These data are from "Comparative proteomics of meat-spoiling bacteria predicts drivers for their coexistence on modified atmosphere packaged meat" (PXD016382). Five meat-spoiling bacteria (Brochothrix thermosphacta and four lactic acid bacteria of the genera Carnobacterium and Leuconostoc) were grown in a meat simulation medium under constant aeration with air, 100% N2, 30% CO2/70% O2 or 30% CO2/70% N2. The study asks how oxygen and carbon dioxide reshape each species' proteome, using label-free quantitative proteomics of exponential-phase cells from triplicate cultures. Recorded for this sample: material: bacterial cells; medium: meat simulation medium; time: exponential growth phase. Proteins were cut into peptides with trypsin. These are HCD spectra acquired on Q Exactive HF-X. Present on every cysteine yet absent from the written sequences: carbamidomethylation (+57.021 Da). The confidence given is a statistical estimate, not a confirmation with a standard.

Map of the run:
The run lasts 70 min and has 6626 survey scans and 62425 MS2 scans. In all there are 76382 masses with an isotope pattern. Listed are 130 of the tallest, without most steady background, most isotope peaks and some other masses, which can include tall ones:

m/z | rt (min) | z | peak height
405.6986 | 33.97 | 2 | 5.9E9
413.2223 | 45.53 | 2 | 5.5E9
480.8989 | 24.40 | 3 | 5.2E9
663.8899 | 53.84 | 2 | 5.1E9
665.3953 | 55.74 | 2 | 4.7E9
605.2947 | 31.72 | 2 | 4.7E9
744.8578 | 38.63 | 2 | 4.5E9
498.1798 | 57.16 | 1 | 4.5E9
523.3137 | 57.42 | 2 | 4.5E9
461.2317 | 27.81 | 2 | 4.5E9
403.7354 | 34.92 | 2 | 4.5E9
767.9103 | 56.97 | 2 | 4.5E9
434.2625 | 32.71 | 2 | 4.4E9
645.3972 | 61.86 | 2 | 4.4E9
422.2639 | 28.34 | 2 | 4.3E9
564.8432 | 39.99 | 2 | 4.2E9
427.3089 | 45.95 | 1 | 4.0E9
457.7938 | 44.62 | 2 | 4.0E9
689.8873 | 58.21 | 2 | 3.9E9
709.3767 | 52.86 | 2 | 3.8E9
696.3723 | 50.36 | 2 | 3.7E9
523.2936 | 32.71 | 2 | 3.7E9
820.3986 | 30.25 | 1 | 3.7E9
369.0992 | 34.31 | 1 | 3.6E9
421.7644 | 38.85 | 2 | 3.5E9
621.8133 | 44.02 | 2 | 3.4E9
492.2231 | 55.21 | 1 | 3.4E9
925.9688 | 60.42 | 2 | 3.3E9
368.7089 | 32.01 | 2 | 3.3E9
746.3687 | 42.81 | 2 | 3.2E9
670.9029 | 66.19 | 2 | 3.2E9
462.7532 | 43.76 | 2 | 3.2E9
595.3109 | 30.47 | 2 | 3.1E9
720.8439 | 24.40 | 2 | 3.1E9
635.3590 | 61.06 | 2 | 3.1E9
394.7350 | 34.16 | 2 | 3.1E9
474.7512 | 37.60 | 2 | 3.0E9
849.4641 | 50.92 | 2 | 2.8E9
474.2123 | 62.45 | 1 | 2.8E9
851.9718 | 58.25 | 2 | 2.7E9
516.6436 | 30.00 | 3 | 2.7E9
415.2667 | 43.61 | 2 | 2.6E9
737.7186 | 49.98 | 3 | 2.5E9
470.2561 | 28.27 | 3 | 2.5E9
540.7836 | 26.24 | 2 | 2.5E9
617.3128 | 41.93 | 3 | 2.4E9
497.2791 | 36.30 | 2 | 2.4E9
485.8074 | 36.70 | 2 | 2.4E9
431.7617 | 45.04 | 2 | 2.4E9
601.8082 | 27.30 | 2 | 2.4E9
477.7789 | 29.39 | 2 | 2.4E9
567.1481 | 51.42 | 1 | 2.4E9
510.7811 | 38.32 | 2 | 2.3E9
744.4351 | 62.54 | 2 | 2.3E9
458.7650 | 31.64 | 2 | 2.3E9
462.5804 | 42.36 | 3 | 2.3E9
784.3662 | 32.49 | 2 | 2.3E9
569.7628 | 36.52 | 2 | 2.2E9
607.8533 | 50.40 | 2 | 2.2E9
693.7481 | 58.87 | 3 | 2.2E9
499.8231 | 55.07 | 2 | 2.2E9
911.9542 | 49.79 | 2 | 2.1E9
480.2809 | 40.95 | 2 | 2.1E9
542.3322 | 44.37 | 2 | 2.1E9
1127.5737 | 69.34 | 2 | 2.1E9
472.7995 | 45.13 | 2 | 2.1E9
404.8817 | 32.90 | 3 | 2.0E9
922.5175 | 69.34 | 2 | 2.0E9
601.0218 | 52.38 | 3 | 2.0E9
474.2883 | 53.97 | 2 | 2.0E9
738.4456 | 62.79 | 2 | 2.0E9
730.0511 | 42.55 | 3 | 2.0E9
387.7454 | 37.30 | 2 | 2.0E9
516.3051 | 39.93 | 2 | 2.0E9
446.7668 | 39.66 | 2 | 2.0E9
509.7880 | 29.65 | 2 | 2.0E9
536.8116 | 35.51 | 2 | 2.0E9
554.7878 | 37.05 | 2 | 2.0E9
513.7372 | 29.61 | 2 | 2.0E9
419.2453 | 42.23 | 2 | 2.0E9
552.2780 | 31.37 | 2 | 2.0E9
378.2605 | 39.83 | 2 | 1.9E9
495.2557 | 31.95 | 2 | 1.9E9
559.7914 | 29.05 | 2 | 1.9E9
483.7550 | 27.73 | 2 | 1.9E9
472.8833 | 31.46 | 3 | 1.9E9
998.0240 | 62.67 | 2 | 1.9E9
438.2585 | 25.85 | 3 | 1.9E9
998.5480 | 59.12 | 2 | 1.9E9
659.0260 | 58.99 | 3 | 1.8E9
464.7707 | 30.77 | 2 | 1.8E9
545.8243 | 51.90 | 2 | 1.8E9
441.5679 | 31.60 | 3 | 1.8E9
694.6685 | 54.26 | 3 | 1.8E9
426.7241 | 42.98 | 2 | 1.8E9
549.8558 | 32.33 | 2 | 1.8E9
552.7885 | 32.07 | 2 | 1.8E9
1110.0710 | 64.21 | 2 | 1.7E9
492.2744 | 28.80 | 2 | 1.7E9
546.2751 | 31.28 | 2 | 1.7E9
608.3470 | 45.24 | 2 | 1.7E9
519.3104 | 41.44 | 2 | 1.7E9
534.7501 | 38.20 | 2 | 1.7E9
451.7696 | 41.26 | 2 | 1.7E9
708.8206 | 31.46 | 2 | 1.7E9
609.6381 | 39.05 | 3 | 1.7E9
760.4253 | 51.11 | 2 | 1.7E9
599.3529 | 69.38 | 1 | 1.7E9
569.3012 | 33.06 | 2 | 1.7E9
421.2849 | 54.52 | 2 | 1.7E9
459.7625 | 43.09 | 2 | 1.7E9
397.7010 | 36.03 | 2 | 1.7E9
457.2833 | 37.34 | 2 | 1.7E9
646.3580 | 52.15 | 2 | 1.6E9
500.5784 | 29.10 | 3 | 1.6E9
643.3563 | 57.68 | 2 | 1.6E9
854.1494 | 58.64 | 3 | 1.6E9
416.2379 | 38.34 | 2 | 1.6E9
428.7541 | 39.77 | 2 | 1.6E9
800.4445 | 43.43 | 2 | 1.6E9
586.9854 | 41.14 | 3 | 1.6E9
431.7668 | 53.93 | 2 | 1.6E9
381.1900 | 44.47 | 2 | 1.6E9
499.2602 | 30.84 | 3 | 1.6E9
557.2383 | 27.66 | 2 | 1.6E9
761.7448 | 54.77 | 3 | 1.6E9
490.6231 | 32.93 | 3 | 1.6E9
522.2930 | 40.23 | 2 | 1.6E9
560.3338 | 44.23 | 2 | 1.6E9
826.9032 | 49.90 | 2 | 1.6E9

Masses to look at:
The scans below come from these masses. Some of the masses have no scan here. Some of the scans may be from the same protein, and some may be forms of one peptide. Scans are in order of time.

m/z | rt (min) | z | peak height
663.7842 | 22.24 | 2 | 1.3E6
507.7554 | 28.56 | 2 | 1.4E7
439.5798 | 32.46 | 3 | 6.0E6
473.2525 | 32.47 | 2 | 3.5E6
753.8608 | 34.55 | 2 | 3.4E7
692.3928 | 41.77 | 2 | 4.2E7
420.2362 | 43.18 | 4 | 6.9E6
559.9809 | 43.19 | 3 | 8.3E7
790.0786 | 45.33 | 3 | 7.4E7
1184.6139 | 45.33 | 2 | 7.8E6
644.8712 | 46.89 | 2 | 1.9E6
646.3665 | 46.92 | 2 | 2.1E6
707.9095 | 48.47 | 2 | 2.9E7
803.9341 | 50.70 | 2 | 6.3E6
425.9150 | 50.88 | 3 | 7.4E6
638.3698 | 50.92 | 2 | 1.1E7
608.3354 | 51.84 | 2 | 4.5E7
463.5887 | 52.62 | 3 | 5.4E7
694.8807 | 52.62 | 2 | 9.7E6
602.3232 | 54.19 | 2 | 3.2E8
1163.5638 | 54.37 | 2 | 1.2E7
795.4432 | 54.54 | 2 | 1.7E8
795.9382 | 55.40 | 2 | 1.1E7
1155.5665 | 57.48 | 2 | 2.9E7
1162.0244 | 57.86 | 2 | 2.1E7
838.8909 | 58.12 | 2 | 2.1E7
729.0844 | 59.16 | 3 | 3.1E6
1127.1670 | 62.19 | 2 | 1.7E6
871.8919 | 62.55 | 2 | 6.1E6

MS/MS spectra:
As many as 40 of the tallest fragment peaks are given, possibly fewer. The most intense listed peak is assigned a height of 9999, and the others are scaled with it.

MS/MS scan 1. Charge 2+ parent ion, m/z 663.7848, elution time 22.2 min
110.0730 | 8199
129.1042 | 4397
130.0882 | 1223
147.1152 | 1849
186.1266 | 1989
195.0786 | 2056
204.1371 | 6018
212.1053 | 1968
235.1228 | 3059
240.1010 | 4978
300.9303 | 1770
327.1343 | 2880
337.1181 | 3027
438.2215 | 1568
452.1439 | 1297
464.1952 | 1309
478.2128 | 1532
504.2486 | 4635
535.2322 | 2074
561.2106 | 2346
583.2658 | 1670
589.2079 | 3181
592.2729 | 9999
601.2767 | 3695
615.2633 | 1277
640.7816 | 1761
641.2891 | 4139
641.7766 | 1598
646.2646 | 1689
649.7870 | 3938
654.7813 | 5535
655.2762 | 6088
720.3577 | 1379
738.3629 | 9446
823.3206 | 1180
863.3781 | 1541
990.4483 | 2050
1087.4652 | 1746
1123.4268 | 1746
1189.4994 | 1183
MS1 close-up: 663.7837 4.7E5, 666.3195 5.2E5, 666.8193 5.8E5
Explained peaks: no ion series assigned
Possible identities: unknown

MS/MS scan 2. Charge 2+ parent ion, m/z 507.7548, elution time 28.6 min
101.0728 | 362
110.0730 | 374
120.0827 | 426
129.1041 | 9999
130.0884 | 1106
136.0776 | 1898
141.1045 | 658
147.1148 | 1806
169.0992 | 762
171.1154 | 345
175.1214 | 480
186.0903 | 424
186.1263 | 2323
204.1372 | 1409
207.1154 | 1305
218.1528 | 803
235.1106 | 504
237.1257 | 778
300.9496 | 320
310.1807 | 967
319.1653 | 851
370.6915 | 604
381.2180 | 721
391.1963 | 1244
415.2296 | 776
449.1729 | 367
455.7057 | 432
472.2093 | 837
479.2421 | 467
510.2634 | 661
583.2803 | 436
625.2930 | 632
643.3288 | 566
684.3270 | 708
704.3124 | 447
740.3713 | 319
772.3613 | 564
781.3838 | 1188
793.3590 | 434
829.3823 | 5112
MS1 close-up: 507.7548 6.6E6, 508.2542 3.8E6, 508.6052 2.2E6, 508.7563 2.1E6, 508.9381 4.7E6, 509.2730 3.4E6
Explained peaks: y1 (147.11) | y2 (218.15) | y3 (381.22) | y4 (510.26) | y5 (625.29) | y6 (772.36) | y7 (829.38) | y8²⁺ (479.24) | b2 (186.13) | y1-H2O (129.10) | y1-NH3 (130.09) | b2-NH3 (169.10) | GFDE internal (449.17) | Imm-F (120.08) | Imm-Y (136.08)
Possible identities: {"GKGFDEYAK": "99%"}
From: D-ribose ABC transporter substrate-binding protein (RAK27_09695, A0AAW9K6B9)

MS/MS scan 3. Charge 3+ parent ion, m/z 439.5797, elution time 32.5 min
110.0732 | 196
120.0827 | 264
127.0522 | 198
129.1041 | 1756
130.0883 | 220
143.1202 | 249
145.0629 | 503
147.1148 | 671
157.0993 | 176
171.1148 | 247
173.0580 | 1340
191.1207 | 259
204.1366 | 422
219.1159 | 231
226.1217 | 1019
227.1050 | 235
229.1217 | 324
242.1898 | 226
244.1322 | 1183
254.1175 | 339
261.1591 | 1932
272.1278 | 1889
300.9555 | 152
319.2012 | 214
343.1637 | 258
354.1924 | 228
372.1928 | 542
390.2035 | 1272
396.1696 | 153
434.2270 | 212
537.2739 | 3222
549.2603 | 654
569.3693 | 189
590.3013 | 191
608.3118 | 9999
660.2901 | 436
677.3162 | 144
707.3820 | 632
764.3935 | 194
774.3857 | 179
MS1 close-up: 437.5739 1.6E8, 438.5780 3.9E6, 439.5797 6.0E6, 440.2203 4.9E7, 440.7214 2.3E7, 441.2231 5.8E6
Explained peaks: y1 (147.11) | y3 (319.20) | y4 (434.23) | y5 (549.26) | y6 (677.32) | b2 (242.19) | b5 (569.37) | y1-H2O (129.10) | y1-NH3 (130.09) | y6-NH3 (660.29)
Possible identities: {"LKIVDAQDDTAK": "90%"}
From: D-ribose ABC transporter substrate-binding protein (RAK27_09695, A0AAW9K6B9)
Looks chimeric with: DGVAFEGGK, 2+, precursor 440.22. Ions: b2 (173.06) | y2 (204.14) | y3 (261.16) | b3 (272.13) | b4 (343.16) | y4 (390.20) | y5 (537.27) | y6 (608.31) | y7 (707.38)

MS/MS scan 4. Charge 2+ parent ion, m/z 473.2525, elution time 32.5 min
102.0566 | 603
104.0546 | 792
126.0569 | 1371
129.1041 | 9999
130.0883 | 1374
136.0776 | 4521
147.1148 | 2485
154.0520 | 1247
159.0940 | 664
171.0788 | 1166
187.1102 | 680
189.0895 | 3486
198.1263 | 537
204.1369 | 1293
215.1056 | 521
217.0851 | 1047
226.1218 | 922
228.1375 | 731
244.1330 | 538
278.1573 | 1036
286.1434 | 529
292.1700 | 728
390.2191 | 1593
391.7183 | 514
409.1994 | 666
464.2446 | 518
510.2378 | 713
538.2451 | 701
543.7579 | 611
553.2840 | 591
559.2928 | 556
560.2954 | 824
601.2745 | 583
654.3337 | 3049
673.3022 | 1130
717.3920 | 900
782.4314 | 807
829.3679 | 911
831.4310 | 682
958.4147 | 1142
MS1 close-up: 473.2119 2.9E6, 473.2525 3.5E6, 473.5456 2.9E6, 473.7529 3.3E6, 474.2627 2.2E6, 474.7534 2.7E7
Explained peaks: y1 (147.11) | y2 (204.14) | y3 (390.22) | y4 (553.28) | y5 (654.33) | y6 (782.43) | y6²⁺ (391.72) | b2 (292.17) | y1-H2O (129.10) | y1-NH3 (130.09) | y2-NH3 (187.11) | p-H2O²⁺ (464.24) | Imm-Y (136.08) | Imm-W (159.09)
Possible identities: {"YKTYWGK": "99%"}
From: Pyruvate formate-lyase-activating enzyme (pflA, A0AAW9JVH3)
Looks chimeric with: SENKEYQEMMK, 3+, precursor 472.88. Ions: b2 (217.09) | y2 (278.16) | y3 (409.20) | y4 (538.25) | y6 (829.37) | y7 (958.41)

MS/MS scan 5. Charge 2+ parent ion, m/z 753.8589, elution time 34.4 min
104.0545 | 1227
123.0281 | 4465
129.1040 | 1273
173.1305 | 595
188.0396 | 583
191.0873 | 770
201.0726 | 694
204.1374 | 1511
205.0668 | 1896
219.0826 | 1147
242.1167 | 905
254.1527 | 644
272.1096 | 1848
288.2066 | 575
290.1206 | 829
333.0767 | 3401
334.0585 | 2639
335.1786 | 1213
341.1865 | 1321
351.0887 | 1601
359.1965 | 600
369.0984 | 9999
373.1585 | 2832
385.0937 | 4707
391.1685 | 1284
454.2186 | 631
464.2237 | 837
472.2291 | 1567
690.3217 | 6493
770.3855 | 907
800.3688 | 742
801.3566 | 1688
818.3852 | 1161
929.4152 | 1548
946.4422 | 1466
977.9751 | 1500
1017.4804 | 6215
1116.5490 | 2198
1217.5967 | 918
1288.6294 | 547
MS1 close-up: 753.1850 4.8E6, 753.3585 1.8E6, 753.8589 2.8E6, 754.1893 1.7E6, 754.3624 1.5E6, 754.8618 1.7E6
Explained peaks: y2 (204.14) | y3 (335.18) | y4 (464.22) | y6 (690.32) | y7 (818.39) | y8 (946.44) | y9 (1017.48) | y10 (1116.55) | y11 (1217.60) | y12 (1288.63) | b2 (219.08) | b3 (290.12) | b4 (391.17) | y1-H2O (129.10) | y7-NH3 (801.36) | y8-NH3 (929.42) | b2-H2O (201.07) | b3-H2O (272.11) | b4-H2O (373.16) | b5-H2O (472.23) | b8-NH3 (800.37) | a2 (191.09) | SATV internal (359.20) | Imm-M (104.05)
Possible identities: {"MSATVAQQPEEMGK": "99%"}
From: D-ribose ABC transporter substrate-binding protein (RAK27_09695, A0AAW9K6B9)

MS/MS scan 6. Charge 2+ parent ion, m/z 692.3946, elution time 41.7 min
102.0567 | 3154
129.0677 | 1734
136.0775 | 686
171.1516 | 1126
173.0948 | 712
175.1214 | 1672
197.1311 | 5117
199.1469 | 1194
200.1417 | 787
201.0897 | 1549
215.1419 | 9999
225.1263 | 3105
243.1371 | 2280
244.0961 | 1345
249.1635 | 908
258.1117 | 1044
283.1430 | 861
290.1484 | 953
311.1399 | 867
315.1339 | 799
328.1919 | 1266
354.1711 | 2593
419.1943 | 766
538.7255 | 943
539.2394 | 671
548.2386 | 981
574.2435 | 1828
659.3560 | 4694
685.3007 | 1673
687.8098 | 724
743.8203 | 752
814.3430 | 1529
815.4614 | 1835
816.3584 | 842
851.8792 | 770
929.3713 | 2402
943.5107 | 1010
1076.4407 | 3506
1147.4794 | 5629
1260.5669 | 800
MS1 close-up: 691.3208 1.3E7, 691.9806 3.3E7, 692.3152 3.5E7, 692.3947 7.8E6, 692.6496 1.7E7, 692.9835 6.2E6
Explained peaks: y1 (175.12) | y7 (659.36) | y10 (943.51) | b2 (199.15) | b3 (328.19) | a2 (171.15) | Imm-E (102.06)
Possible identities: {"VVELQGVPGASATR": "90%"}
From: D-ribose ABC transporter substrate-binding protein (RAK27_09695, A0AAW9K6B9)
Looks chimeric with: EIEAGAENIAFDEHEEDR, 3+, precursor 691.98. Ions: b2 (243.14) | y2 (290.15) | y3 (419.19) | y4 (548.24) | y5 (685.30) | y6 (814.34) | y7 (929.37) | y8 (1076.44) | y9 (1147.48) | y10 (1260.57)

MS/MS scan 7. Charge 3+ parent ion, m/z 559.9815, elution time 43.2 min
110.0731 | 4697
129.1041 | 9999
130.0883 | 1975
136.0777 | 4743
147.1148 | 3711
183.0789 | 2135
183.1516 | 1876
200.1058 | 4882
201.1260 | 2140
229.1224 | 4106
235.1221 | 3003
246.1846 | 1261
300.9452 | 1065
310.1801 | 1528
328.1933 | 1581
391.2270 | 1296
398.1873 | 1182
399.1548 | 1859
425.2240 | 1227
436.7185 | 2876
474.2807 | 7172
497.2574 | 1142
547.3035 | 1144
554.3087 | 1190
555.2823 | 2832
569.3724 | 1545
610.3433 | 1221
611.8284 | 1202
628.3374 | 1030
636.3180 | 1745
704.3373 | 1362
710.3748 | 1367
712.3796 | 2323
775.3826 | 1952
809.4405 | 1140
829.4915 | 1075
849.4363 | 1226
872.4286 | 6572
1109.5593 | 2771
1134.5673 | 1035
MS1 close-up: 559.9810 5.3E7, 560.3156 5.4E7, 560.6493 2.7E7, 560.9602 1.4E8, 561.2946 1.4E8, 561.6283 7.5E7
Explained peaks: y1 (147.11) | y2 (310.18) | y6 (712.38) | y7 (849.44) | y7²⁺ (425.22) | y9 (1109.56) | y9²⁺ (555.28) | y10²⁺ (611.83) | b5 (569.37) | b7 (829.49) | b11²⁺ (628.34) | y1-H2O (129.10) | y1-NH3 (130.09) | p-NH3³⁺ (554.31) | VEV internal (328.19) | PYH internal (398.19) | Imm-H (110.07) | Imm-Y (136.08)
Possible identities: {"KVEVLPYHTMGLYK": "99%"}
From: Pyruvate formate-lyase-activating enzyme (pflA, A0AAW9JVH3)
Looks chimeric with: AQLPHYVPADDPMVK, 3+, precursor 560.96. Ions: b2 (200.11) | y2 (246.18) | y4 (474.28) | b5 (547.30) | y6 (704.34) | b6 (710.37) | b7 (809.44) | y8 (872.43) | y10 (1134.57)

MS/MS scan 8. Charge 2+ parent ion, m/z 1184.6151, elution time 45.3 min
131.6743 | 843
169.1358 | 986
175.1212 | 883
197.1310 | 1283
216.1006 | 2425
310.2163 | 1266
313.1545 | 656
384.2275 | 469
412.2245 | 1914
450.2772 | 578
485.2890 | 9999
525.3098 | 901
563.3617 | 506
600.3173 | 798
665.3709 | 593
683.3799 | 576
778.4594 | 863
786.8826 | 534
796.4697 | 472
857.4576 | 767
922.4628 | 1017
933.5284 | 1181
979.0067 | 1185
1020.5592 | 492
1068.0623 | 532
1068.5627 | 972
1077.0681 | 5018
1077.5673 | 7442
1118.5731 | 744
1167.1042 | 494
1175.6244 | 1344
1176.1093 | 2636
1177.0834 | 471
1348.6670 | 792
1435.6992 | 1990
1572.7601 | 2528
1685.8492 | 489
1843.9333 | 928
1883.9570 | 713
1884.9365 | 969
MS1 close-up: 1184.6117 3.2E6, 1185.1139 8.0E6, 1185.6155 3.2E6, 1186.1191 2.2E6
Explained peaks: y1 (175.12) | y5 (485.29) | y6 (600.32) | y9 (857.46) | y11 (1118.57) | y13 (1348.67) | y14 (1435.70) | y15 (1572.76) | y15²⁺ (786.88) | y16 (1685.85) | y18²⁺ (922.46) | y19²⁺ (979.01) | y21²⁺ (1077.07) | b2 (216.10) | b3 (313.15) | b4 (412.22) | b5 (525.31) | b7 (683.38) | b8 (796.47) | b9 (933.53) | b10 (1020.56) | y21-H2O²⁺ (1068.06) | y21-NH3²⁺ (1068.56) | b7-H2O (665.37) | b8-H2O (778.46) | a4 (384.23) | p-NH3²⁺ (1176.11) | PV-CO internal (169.14) | PV internal (197.13) | PVI internal (310.22) | y21²⁺ M+1 (1077.57)
Possible identities: {"SQPVIGTIHSTENFGTVDGPGVR": "99%"}
From: Pyruvate formate-lyase-activating enzyme (pflA, A0AAW9JVH3)

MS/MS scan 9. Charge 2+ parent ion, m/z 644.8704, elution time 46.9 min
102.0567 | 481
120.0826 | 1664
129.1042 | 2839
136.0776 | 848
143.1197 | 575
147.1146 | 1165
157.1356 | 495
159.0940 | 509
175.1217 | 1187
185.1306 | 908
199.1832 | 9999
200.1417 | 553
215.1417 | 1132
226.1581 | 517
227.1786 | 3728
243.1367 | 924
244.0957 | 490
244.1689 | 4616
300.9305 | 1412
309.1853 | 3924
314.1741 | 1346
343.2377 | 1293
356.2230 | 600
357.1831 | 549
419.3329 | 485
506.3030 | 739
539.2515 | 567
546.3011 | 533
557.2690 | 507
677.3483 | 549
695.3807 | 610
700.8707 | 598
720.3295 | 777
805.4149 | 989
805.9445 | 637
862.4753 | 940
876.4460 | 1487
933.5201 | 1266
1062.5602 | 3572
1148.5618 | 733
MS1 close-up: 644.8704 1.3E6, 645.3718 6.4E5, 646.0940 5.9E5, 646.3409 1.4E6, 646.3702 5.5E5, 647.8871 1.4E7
Explained peaks: y1 (147.11) | y2 (244.17) | y3 (343.24) | y4 (506.30) | y7 (862.48) | y8 (933.52) | y9 (1062.56) | b2 (227.18) | b3 (356.22) | y1-H2O (129.10) | y2-H2O (226.16) | a2 (199.18) | IE-CO internal (215.14) | IE internal (243.14) | NE internal (244.10) | IEA internal (314.17) | NEI internal (357.18) | Imm-E (102.06) | Imm-Y (136.08)
Possible identities: {"LIEANEIYVPK": "98%"}
From: YceD family protein (RAK27_15860, A0AAW9K9A7)

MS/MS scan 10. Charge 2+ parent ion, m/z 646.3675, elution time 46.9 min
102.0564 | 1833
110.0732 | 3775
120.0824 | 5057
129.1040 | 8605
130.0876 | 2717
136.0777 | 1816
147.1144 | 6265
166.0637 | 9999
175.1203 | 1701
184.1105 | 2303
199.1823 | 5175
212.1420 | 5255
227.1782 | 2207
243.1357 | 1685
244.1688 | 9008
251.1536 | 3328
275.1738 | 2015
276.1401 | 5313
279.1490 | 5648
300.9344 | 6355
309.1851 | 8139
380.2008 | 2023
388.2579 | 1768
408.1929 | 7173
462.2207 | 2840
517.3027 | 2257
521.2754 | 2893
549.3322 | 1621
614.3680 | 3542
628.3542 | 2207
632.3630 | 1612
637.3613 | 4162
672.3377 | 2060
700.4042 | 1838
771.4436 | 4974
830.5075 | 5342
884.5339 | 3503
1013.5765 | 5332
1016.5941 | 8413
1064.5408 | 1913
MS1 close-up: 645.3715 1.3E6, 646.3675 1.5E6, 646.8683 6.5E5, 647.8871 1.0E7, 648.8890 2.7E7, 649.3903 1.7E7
Explained peaks: y1 (147.11) | y2 (275.17) | y3 (388.26) | y4 (517.30) | y7 (830.51) | y8 (1016.59) | b2 (276.14) | b3 (462.22) | y1-H2O (129.10) | y1-NH3 (130.09) | b2-CH4SO (212.14) | p-CH4SO²⁺ (614.37) | p-H2O²⁺ (637.36) | Imm-E (102.06)
Possible identities: {"M(ox)KWSLIELQK": "90%", "M(ox)KWSLLELQK": "5%"}
From: YceD family protein (RAK27_15860, A0AAW9K9A7)

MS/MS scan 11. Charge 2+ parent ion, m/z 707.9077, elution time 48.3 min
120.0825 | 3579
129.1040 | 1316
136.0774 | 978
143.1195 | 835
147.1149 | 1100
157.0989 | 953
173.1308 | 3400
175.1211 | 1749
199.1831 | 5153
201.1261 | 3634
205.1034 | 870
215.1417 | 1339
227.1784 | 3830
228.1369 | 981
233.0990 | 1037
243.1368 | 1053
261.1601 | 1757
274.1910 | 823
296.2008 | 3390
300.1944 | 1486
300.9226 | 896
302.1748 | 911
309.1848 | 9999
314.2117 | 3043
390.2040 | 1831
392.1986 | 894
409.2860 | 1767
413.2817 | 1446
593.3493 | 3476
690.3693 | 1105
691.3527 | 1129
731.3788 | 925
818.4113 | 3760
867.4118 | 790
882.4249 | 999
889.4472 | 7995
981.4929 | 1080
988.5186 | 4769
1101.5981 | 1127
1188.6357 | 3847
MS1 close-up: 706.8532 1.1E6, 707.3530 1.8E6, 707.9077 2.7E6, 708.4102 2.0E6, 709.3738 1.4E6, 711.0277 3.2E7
Explained peaks: y1 (147.11) | y3 (261.16) | y4 (390.20) | y7 (731.38) | y8 (818.41) | y9 (889.45) | y10 (988.52) | y11 (1101.60) | y12 (1188.64) | b2 (227.18) | b3 (314.21) | y1-H2O (129.10) | b3-H2O (296.20) | b4-H2O (409.29) | a2 (199.18) | LS-CO internal (173.13) | LS internal (201.13) | IE-CO internal (215.14) | NI internal (228.14) | IE internal (243.14) | SLV internal (300.19) | LSLV internal (413.28)
Possible identities: {"LLSLVASNNIEGGK": "99%"}
From: D-ribose ABC transporter substrate-binding protein (RAK27_09695, A0AAW9K6B9)

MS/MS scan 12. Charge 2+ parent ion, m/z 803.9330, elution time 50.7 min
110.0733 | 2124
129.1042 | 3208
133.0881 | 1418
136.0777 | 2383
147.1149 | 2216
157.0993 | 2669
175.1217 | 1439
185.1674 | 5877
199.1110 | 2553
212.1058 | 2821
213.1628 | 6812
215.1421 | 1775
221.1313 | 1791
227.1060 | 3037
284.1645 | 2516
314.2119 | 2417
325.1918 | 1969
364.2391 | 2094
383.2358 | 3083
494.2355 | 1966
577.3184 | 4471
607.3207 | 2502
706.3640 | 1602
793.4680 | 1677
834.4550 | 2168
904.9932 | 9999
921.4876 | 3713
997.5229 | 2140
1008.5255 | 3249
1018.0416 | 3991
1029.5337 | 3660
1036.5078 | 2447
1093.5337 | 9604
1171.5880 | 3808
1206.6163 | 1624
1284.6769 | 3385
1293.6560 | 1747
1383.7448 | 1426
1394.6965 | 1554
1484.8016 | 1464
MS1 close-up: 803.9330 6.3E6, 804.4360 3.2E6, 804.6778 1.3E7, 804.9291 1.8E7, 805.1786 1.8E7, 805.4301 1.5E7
Explained peaks: y1 (147.11) | y4 (494.24) | y5 (607.32) | y7 (834.46) | y8 (921.49) | y9 (1036.51) | y10 (1093.53) | y11 (1206.62) | y12 (1293.66) | y13 (1394.70) | b2 (213.16) | b3 (314.21) | y1-H2O (129.10) | y10-CH4SO (1029.53) | b4-H2O (383.24) | a2 (185.17)
Possible identities: {"VLTSLGN(deam)SNILEM(ox)AK": "99%"}
From: Pyruvate formate-lyase-activating enzyme (pflA, A0AAW9JVH3)

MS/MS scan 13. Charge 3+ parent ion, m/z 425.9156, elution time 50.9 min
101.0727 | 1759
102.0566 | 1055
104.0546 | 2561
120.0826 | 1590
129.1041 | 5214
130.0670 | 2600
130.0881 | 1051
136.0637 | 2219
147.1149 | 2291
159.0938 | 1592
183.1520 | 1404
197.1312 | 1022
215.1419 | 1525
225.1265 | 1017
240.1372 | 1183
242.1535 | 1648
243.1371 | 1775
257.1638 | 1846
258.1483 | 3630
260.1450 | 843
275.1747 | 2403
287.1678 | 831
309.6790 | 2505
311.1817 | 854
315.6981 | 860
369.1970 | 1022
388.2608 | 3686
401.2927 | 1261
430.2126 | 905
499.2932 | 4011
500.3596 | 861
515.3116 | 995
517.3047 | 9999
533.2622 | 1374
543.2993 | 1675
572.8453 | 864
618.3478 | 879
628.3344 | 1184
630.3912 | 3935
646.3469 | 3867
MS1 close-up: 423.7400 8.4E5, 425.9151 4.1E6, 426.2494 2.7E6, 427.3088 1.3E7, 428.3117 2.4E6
Against scan 10, this peptide measures about 16.00 Da lighter. Recurring here: scan 10's y1, y2, y3 and y4. Shifted by that mass: that scan's b2 to 260.15.
Explained peaks: y1 (147.11) | y2 (275.17) | y3 (388.26) | y4 (517.30) | y5 (630.39) | y5²⁺ (315.70) | y9²⁺ (572.85) | b2 (260.15) | b4 (533.26) | b5 (646.35) | y1-H2O (129.10) | y1-NH3 (130.09) | y2-H2O (257.16) | y2-NH3 (258.15) | y4-H2O (499.29) | b5-H2O (628.33) | a5 (618.35) | IE-CO internal (215.14) | IE-H2O internal (225.13) | LQ internal (242.15) | IE internal (243.14) | Imm-Q (101.07) | Imm-E (102.06) | Imm-M (104.05) | Imm-W (159.09)
Possible identities: {"MKWSLIELQK": "90%", "MKWSLLELQK": "5%"}
From: YceD family protein (RAK27_15860, A0AAW9K9A7)

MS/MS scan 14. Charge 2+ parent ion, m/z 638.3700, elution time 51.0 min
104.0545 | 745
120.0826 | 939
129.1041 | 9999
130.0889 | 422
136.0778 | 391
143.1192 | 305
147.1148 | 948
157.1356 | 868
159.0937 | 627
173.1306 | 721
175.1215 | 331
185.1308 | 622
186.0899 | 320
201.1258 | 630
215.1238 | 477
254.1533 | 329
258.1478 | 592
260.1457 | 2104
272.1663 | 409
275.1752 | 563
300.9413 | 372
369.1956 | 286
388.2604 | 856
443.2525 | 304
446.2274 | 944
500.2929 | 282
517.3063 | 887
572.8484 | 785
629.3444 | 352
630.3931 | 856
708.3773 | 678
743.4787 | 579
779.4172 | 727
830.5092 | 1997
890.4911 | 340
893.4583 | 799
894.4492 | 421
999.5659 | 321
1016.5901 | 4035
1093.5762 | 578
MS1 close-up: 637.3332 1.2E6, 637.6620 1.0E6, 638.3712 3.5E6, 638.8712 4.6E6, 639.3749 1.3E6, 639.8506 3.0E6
The same neutral mass as scan 13, at another charge and at about the same time. Shared peaks include scan 13's b2, y1, y2, y3, y4, y5 and y9²⁺.
Explained peaks: y1 (147.11) | y2 (275.18) | y3 (388.26) | y4 (517.31) | y5 (630.39) | y6 (743.48) | y7 (830.51) | y8 (1016.59) | y9²⁺ (572.85) | b2 (260.15) | b3 (446.23) | y1-H2O (129.10) | y1-NH3 (130.09) | y2-NH3 (258.15) | y8-NH3 (999.57) | SL-CO internal (173.13) | SL internal (201.13) | SLIE internal (443.25) | WSLI internal (500.29) | Imm-M (104.05) | Imm-W (159.09)
Possible identities: {"MKWSLIELQK": "90%", "MKWSLLELQK": "5%"}
From: YceD family protein (RAK27_15860, A0AAW9K9A7)

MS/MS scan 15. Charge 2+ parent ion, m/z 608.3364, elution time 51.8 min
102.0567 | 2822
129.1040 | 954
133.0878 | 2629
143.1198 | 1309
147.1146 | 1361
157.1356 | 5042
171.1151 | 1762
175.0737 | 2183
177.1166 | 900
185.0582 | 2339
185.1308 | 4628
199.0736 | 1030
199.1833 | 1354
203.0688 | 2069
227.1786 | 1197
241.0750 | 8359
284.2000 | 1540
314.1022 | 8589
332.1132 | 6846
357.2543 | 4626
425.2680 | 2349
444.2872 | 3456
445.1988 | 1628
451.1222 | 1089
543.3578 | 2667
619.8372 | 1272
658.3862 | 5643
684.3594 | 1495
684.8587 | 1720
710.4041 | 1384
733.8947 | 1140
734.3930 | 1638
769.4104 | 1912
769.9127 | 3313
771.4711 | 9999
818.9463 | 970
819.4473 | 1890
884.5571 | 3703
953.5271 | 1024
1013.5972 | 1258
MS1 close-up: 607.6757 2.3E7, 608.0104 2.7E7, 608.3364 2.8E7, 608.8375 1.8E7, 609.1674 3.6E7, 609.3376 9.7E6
Explained peaks: y1 (147.11) | y3 (357.25) | y4 (444.29) | y5 (543.36) | y6 (658.39) | y7 (771.47) | y8 (884.56) | y9 (1013.60) | b2 (203.07) | b3 (332.11) | b4 (445.20) | y1-H2O (129.10) | b2-H2O (185.06) | b3-H2O (314.10) | a2 (175.07) | IL-CO internal (199.18) | IL internal (227.18) | Imm-E (102.06)
Possible identities: {"DSEILDVSPIK": "99%"}
From: YceD family protein (RAK27_15860, A0AAW9K9A7)

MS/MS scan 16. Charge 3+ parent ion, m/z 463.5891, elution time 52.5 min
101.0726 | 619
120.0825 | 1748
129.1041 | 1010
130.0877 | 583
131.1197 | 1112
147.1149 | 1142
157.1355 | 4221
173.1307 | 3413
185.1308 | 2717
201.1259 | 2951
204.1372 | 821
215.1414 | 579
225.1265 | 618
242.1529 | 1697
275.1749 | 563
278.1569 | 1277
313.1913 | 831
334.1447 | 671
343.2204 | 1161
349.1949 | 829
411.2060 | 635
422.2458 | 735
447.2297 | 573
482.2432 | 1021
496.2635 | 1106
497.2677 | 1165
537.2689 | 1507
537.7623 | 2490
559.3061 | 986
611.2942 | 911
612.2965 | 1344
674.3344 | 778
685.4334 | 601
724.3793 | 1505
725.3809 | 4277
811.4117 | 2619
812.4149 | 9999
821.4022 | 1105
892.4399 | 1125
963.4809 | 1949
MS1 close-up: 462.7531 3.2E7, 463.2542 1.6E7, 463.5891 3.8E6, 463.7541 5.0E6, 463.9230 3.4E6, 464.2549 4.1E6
Explained peaks: y1 (147.11) | y2 (204.14) | y3 (275.17) | y4 (422.25) | y5 (559.31) | y6 (674.33) | y7 (821.40) | y7²⁺ (411.21) | y8 (892.44) | y9 (963.48) | y9²⁺ (482.24) | b2 (185.13) | y1-H2O (129.10) | y1-NH3 (130.09) | y10-H2O²⁺ (537.27) | y10-NH3²⁺ (537.76) | a2 (157.14) | LQ internal (242.15) | ALQ internal (313.19) | AFD internal (334.14) | Imm-Q (101.07) | Imm-F (120.08)
Possible identities: {"LALQAAFDHFAGK": "99%"}
From: D-ribose ABC transporter substrate-binding protein (RAK27_09695, A0AAW9K6B9)

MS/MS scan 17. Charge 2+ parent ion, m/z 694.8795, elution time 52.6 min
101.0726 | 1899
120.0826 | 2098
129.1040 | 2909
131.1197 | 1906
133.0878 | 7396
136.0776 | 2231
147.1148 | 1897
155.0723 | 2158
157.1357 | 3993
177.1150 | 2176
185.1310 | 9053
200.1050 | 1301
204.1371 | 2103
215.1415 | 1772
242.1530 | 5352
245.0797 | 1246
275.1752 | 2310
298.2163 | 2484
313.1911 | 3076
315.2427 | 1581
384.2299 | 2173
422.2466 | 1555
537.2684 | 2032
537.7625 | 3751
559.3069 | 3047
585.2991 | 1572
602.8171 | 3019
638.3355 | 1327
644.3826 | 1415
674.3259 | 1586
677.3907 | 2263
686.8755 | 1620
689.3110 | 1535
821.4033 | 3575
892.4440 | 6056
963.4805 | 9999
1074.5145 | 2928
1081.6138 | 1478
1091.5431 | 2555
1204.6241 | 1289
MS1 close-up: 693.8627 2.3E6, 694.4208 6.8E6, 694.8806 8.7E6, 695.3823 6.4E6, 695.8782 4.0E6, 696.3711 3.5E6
The same neutral mass as scan 16, in a different charge state and at about the same time. Recurring here: scan 16's y1, y2, y3, y4, y5, y7, y8 and y9.
Explained peaks: y1 (147.11) | y2 (204.14) | y3 (275.18) | y4 (422.25) | y5 (559.31) | y7 (821.40) | y8 (892.44) | y9 (963.48) | y10 (1091.54) | y11 (1204.62) | y11²⁺ (602.82) | y12²⁺ (638.34) | b2 (185.13) | b3 (298.22) | y1-H2O (129.10) | y10-NH3 (1074.51) | y10-H2O²⁺ (537.27) | y10-NH3²⁺ (537.76) | a2 (157.14) | QA internal (200.11) | LQ internal (242.15) | ALQ internal (313.19) | ALQA internal (384.23) | Imm-Q (101.07) | Imm-F (120.08)
Possible identities: {"LALQAAFDHFAGK": "99%"}
From: D-ribose ABC transporter substrate-binding protein (RAK27_09695, A0AAW9K6B9)

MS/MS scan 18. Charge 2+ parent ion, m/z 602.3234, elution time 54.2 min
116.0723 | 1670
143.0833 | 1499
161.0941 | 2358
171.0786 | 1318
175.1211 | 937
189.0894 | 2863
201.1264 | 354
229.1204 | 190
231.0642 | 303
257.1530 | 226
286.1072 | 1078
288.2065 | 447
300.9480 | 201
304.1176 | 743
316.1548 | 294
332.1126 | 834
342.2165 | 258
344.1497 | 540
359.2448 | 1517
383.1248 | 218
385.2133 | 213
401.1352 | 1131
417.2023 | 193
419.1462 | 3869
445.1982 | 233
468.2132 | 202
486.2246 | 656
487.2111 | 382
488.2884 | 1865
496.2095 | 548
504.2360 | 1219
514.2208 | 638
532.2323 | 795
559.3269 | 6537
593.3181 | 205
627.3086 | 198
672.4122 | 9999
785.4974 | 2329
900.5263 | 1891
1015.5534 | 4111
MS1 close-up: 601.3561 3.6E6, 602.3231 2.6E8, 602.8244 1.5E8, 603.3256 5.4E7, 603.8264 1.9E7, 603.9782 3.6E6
Explained peaks: y1 (175.12) | y2 (288.21) | y3 (359.24) | y4 (488.29) | y5 (559.33) | y6 (672.41) | y7 (785.50) | y8 (900.53) | y9 (1015.55) | b2 (189.09) | b3 (304.12) | b4 (419.15) | b5 (532.23) | y3-NH3 (342.22) | b2-H2O (171.08) | b3-H2O (286.11) | b4-H2O (401.14) | b5-H2O (514.22) | b6-H2O (627.31) | a2 (161.09) | a5 (504.24) | p-H2O²⁺ (593.32) | DI-CO internal (201.13) | DI internal (229.12) | DD internal (231.06) | TDD internal (332.11) | DDI internal (344.15) | LAEA internal (385.21) | TDDI internal (445.20)
Possible identities: {"STDDILAEALR": "99%"}
From: Pyruvate formate-lyase-activating enzyme (pflA, A0AAW9JVH3)

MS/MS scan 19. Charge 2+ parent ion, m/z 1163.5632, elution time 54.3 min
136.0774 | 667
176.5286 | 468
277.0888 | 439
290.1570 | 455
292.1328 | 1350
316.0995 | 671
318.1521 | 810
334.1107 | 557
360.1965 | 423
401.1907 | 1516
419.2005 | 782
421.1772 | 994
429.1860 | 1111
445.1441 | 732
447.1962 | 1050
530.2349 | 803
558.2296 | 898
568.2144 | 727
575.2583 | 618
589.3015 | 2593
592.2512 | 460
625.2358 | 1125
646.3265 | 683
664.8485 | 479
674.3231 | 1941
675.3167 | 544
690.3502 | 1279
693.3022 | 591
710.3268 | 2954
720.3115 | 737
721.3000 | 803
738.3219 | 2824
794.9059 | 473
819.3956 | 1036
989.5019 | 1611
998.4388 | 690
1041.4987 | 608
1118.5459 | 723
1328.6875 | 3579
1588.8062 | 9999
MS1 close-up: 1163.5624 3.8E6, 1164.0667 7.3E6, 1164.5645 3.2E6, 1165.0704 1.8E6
Explained peaks: y5 (589.30) | y6 (690.35) | y7 (819.40) | y9 (989.50) | y10 (1118.55) | y12 (1328.69) | y12²⁺ (664.85) | y14 (1588.81) | y14²⁺ (794.91) | b2 (292.13) | b3 (421.18) | b4 (568.21) | b5 (625.24) | b6 (738.32) | b8 (998.44) | b6-CH4SO (674.32) | b6-H2O (720.31) | b6-NH3 (721.30) | a6 (710.33) | EM(ox) internal (277.09) | EM(ox)G-H2O internal (316.10) | M(ox)GI internal (318.15) | EM(ox)G internal (334.11) | EM(ox)GI internal (447.20) | Imm-Y (136.08)
Possible identities: {"YQEM(ox)GIPYPLEGIETPSTER": "99%"}
From: Pyruvate formate-lyase-activating enzyme (pflA, A0AAW9JVH3)

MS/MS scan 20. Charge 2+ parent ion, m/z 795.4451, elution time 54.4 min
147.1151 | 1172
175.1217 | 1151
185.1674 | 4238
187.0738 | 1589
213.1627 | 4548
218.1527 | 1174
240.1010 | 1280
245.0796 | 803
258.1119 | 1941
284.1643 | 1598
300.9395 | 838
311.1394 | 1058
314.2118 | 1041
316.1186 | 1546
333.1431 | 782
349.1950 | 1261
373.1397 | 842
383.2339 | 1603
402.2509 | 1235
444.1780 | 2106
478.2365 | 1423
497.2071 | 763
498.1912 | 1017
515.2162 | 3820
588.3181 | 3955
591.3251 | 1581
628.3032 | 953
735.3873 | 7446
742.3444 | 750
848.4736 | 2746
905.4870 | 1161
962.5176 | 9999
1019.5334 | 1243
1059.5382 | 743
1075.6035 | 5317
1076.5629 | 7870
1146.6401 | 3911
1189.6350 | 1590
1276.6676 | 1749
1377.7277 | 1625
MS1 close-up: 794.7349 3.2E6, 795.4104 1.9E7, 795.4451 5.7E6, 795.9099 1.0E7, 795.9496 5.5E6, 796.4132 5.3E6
Against scan 12, this peptide measures about 16.98 Da lighter. Shared peaks include scan 12's b2, b3 and y1. Moved by the same mass: scan 12's y9 to 1019.53, y10 to 1076.56, y11 to 1189.64, y12 to 1276.67, y13 to 1377.73.
Explained peaks: y1 (147.12) | y2 (218.15) | y3 (349.20) | y4 (478.24) | y5 (591.33) | y8 (905.49) | y9 (1019.53) | y10 (1076.56) | y11 (1189.64) | y12 (1276.67) | y13 (1377.73) | b2 (213.16) | b3 (314.21) | b4-H2O (383.23) | a2 (185.17)
Possible identities: {"VLTSLGNSNILEMAK": "99%"}
From: Pyruvate formate-lyase-activating enzyme (pflA, A0AAW9JVH3)
Looks chimeric with: ADEQAINIFGENLR, 2+, precursor 795.41. Ions: y1 (175.12) | b2 (187.07) | b3 (316.12) | y3 (402.25) | b4 (444.18) | b5 (515.22) | y5 (588.32) | b6 (628.30) | y6 (735.39) | b7 (742.34) | y7 (848.47) | y8 (962.52) | y9 (1075.60) | y10 (1146.64)

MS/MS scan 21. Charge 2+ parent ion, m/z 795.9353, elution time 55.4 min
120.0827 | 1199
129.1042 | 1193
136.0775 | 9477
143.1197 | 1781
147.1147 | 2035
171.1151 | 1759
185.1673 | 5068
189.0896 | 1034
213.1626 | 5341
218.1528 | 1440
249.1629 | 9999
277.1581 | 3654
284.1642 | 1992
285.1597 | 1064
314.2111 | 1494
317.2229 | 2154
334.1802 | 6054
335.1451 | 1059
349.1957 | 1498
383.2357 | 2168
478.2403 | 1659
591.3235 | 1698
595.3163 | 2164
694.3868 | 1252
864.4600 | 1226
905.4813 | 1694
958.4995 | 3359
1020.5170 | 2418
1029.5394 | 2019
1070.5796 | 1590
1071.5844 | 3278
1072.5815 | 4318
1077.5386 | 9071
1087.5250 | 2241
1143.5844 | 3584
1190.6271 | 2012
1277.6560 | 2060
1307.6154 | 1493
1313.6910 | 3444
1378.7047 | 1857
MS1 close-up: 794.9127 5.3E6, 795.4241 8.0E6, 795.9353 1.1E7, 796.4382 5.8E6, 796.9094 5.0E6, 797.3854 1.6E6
Relative to scan 20, the neutral mass is about 0.98 Da heavier. Recurring here: that scan's b2, b3, y1, y2, y3, y4, y5 and y8. Moved by the same mass: that scan's y9 to 1020.52, y10 to 1077.54, y11 to 1190.63, y12 to 1277.66, y13 to 1378.70.
Explained peaks: y1 (147.11) | y2 (218.15) | y3 (349.20) | y4 (478.24) | y5 (591.32) | y8 (905.48) | y9 (1020.52) | y10 (1077.54) | y11 (1190.63) | y12 (1277.66) | y13 (1378.70) | b2 (213.16) | b3 (314.21) | y1-H2O (129.10) | b4-H2O (383.24) | a2 (185.17)
Possible identities: {"VLTSLGN(deam)SNILEMAK": "95%"}
From: Pyruvate formate-lyase-activating enzyme (pflA, A0AAW9JVH3)

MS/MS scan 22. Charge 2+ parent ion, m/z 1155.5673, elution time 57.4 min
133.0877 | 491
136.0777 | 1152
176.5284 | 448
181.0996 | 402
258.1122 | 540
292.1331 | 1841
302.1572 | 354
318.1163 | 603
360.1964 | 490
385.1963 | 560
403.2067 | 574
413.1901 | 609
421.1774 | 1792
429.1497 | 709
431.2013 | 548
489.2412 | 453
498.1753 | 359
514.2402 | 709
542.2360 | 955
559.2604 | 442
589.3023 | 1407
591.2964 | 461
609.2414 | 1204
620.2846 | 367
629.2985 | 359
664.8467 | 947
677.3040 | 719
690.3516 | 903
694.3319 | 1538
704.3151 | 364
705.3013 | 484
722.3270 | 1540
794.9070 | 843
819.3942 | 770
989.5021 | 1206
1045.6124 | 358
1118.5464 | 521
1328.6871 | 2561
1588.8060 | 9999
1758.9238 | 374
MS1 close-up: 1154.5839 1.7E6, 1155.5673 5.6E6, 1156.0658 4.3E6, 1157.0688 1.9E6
Relative to scan 19, the neutral mass is about 15.99 Da lighter. The peaks in common include scan 19's y6, y7, y9, y10, y12, y12²⁺, y14 and y14²⁺. Moved by the same mass: scan 19's b5 to 609.24, b6 to 722.33.
Explained peaks: y5 (589.30) | y6 (690.35) | y7 (819.39) | y9 (989.50) | y10 (1118.55) | y12 (1328.69) | y12²⁺ (664.85) | y14 (1588.81) | y14²⁺ (794.91) | y16 (1758.92) | b2 (292.13) | b3 (421.18) | b5 (609.24) | b6 (722.33) | b6-H2O (704.32) | b6-NH3 (705.30) | a6 (694.33) | QE internal (258.11) | MGI internal (302.16) | EMG internal (318.12) | EMGI internal (431.20) | Imm-Y (136.08)
Possible identities: {"YQEMGIPYPLEGIETPSTER": "99%"}
From: Pyruvate formate-lyase-activating enzyme (pflA, A0AAW9JVH3)

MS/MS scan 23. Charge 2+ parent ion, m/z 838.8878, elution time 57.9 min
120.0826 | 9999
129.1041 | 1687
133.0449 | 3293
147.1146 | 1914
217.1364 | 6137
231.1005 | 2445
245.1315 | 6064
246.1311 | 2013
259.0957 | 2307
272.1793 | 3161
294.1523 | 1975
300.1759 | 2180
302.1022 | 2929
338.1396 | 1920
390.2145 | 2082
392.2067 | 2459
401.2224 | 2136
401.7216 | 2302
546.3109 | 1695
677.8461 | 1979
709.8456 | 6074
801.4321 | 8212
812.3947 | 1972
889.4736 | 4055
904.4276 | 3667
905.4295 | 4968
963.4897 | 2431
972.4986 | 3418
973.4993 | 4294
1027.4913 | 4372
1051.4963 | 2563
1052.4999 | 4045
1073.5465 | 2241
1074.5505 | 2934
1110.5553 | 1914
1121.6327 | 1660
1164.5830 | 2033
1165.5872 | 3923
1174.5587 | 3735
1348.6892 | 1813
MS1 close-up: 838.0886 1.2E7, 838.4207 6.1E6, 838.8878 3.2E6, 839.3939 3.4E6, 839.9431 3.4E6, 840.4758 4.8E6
Explained peaks: y1 (147.11) | y2 (294.15) | y6 (812.39) | y8 (1027.49) | y9 (1174.56) | y11²⁺ (709.85) | b2 (259.10) | y1-H2O (129.10) | y3-NH3 (390.21) | y8-CH4SO (963.49) | y9-CH4SO (1110.56) | y11-CH4SO²⁺ (677.85) | b3-H2O (338.14) | a2 (231.10) | Imm-F (120.08)
Possible identities: {"EEPFFSQFEELM(ox)K": "99%"}
From: Pyruvate formate-lyase-activating enzyme (pflA, A0AAW9JVH3)

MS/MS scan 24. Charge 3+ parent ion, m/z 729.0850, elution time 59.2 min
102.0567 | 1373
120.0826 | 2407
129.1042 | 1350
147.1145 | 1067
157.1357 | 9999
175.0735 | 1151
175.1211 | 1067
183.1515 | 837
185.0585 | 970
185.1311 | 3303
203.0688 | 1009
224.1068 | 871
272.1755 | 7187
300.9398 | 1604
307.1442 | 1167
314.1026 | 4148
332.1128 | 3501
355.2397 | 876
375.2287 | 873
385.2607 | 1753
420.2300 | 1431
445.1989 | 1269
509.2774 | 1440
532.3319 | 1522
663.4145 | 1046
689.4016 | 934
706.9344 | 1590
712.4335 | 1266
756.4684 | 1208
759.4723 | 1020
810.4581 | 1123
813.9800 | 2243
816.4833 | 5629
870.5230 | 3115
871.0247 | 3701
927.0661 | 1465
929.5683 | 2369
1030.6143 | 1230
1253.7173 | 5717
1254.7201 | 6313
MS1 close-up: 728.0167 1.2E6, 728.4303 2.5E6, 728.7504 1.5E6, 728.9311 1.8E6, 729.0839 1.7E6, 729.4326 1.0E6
Explained peaks: y1 (147.11) | y3 (375.23) | y7 (759.47) | y12²⁺ (663.41) | y13²⁺ (706.93) | y14²⁺ (756.47) | y15²⁺ (813.98) | y16²⁺ (870.52) | y17²⁺ (927.07) | b2 (203.07) | b3 (332.11) | b4 (445.20) | y1-H2O (129.10) | b2-H2O (185.06) | b3-H2O (314.10) | a2 (175.07) | Imm-E (102.06) | y16²⁺ M+1 (871.02)
Possible identities: {"DSEILDVSPIKIDGTLIVEK as its M+1 isotope": "99%"}
From: YceD family protein (RAK27_15860, A0AAW9K9A7)

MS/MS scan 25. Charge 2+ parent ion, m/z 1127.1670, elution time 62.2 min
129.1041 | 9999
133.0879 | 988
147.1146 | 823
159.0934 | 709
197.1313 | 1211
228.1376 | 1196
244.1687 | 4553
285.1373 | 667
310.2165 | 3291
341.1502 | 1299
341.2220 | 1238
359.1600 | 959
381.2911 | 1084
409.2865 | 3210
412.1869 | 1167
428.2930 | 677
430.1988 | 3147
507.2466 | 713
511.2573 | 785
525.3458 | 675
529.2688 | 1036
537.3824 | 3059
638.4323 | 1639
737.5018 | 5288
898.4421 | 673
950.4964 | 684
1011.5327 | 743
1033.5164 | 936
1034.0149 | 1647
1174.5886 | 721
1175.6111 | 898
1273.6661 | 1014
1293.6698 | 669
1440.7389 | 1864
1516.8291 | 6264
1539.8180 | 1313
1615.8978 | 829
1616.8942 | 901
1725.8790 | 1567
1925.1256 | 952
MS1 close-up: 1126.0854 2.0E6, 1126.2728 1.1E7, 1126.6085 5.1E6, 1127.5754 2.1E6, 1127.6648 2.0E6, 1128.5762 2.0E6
Explained peaks: y1 (147.11) | y2 (244.17) | y13 (1516.83) | y14 (1615.90) | b5 (525.35) | b6 (638.43) | b7 (737.50) | y1-H2O (129.10) | PVL internal (310.22) | PVLV internal (409.29) | y14 M+1 (1616.89)
Possible identities: {"SLKPVLVPMLIEANEIYVPK": "90%"}
From: YceD family protein (RAK27_15860, A0AAW9K9A7)

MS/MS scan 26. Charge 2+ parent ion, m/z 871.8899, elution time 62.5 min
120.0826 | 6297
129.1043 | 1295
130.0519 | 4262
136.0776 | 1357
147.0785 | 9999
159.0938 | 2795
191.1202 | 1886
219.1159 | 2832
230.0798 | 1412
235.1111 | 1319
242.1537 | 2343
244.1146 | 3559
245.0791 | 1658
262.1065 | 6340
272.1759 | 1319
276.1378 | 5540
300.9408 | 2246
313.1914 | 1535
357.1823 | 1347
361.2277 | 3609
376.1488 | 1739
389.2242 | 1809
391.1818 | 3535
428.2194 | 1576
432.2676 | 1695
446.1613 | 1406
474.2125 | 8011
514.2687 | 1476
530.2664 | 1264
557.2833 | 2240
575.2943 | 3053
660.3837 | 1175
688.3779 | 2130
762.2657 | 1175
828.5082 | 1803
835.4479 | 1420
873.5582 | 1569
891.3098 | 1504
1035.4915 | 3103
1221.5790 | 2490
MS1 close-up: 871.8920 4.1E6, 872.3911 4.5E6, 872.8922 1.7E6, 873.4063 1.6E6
Explained peaks: y1 (147.08) | y2 (262.11) | y3 (376.15) | b2 (219.12) | b3 (276.14) | b4 (389.22) | b6 (575.29) | b7 (688.38) | b8 (835.45) | y1-NH3 (130.05) | y2-NH3 (245.08) | y8-NH3 (891.31) | b6-H2O (557.28) | a2 (191.12) | a4 (361.23) | a7 (660.38) | DN internal (230.08) | FS internal (235.11) | AGL internal (242.15) | AGLA internal (313.19) | GLAD internal (357.18) | DNTD internal (446.16) | Imm-F (120.08)
Possible identities: {"FAGLADLFSDNTDNDQ": "99%"}
From: YceD family protein (RAK27_15860, A0AAW9K9A7)

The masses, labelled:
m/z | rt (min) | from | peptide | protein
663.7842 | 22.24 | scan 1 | unknown | -
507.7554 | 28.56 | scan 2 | GKGFDEYAK | D-ribose ABC transporter substrate-binding protein (A0AAW9K6B9)
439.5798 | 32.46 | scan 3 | LKIVDAQDDTAK | D-ribose ABC transporter substrate-binding protein (A0AAW9K6B9)
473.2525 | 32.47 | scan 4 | YKTYWGK | pflA
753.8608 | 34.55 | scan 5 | MSATVAQQPEEMGK | D-ribose ABC transporter substrate-binding protein (A0AAW9K6B9)
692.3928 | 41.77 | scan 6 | VVELQGVPGASATR | D-ribose ABC transporter substrate-binding protein (A0AAW9K6B9)
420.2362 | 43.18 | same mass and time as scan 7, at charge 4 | KVEVLPYHTMGLYK | pflA
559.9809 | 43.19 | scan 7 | KVEVLPYHTMGLYK | pflA
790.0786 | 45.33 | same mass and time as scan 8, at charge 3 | SQPVIGTIHSTENFGTVDGPGVR | pflA
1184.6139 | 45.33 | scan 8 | SQPVIGTIHSTENFGTVDGPGVR | pflA
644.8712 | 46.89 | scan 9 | LIEANEIYVPK | YceD family protein (A0AAW9K9A7)
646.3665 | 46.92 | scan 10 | M(ox)KWSLIELQK | YceD family protein (A0AAW9K9A7)
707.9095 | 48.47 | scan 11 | LLSLVASNNIEGGK | D-ribose ABC transporter substrate-binding protein (A0AAW9K6B9)
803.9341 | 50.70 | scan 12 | VLTSLGN(deam)SNILEM(ox)AK | pflA
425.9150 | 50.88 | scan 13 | MKWSLIELQK | YceD family protein (A0AAW9K9A7)
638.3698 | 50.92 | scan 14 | MKWSLIELQK | YceD family protein (A0AAW9K9A7)
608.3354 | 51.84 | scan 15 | DSEILDVSPIK | YceD family protein (A0AAW9K9A7)
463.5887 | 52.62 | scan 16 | LALQAAFDHFAGK | D-ribose ABC transporter substrate-binding protein (A0AAW9K6B9)
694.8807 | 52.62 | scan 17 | LALQAAFDHFAGK | D-ribose ABC transporter substrate-binding protein (A0AAW9K6B9)
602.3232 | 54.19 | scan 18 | STDDILAEALR | pflA
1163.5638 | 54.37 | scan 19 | YQEM(ox)GIPYPLEGIETPSTER | pflA
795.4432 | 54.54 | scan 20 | VLTSLGNSNILEMAK | pflA
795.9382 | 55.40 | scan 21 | VLTSLGN(deam)SNILEMAK | pflA
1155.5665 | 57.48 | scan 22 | YQEMGIPYPLEGIETPSTER | pflA
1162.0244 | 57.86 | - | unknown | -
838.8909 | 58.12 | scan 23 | EEPFFSQFEELM(ox)K | pflA
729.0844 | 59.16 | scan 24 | DSEILDVSPIKIDGTLIVEK as its M+1 isotope | YceD family protein (A0AAW9K9A7)
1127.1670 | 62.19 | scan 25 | SLKPVLVPMLIEANEIYVPK | YceD family protein (A0AAW9K9A7)
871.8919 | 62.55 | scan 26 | FAGLADLFSDNTDNDQ | YceD family protein (A0AAW9K9A7)

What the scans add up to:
- Scans 2, 3, 5, 6, 11, 16 and 17: 6 peptides of D-ribose ABC transporter substrate-binding protein (RAK27_09695, A0AAW9K6B9). These scans cover residues 59-70, 122-135, 151-164, 167-175 and 254-280 of its 295 residues.
- Scans 4, 7, 8, 12, 18, 19, 20, 21, 22 and 23: 7 peptides of Pyruvate formate-lyase-activating enzyme (pflA, A0AAW9JVH3). These scans cover residues 2-24, 54-71, 115-127, 146-160 and 201-234 of its 252 residues.
- Scans 9, 10, 13, 14, 15, 24, 25 and 26: 6 peptides of YceD family protein (RAK27_15860, A0AAW9K9A7). These scans cover residues 1-10, 32-51, 71-90 and 171-186 of its 186 residues.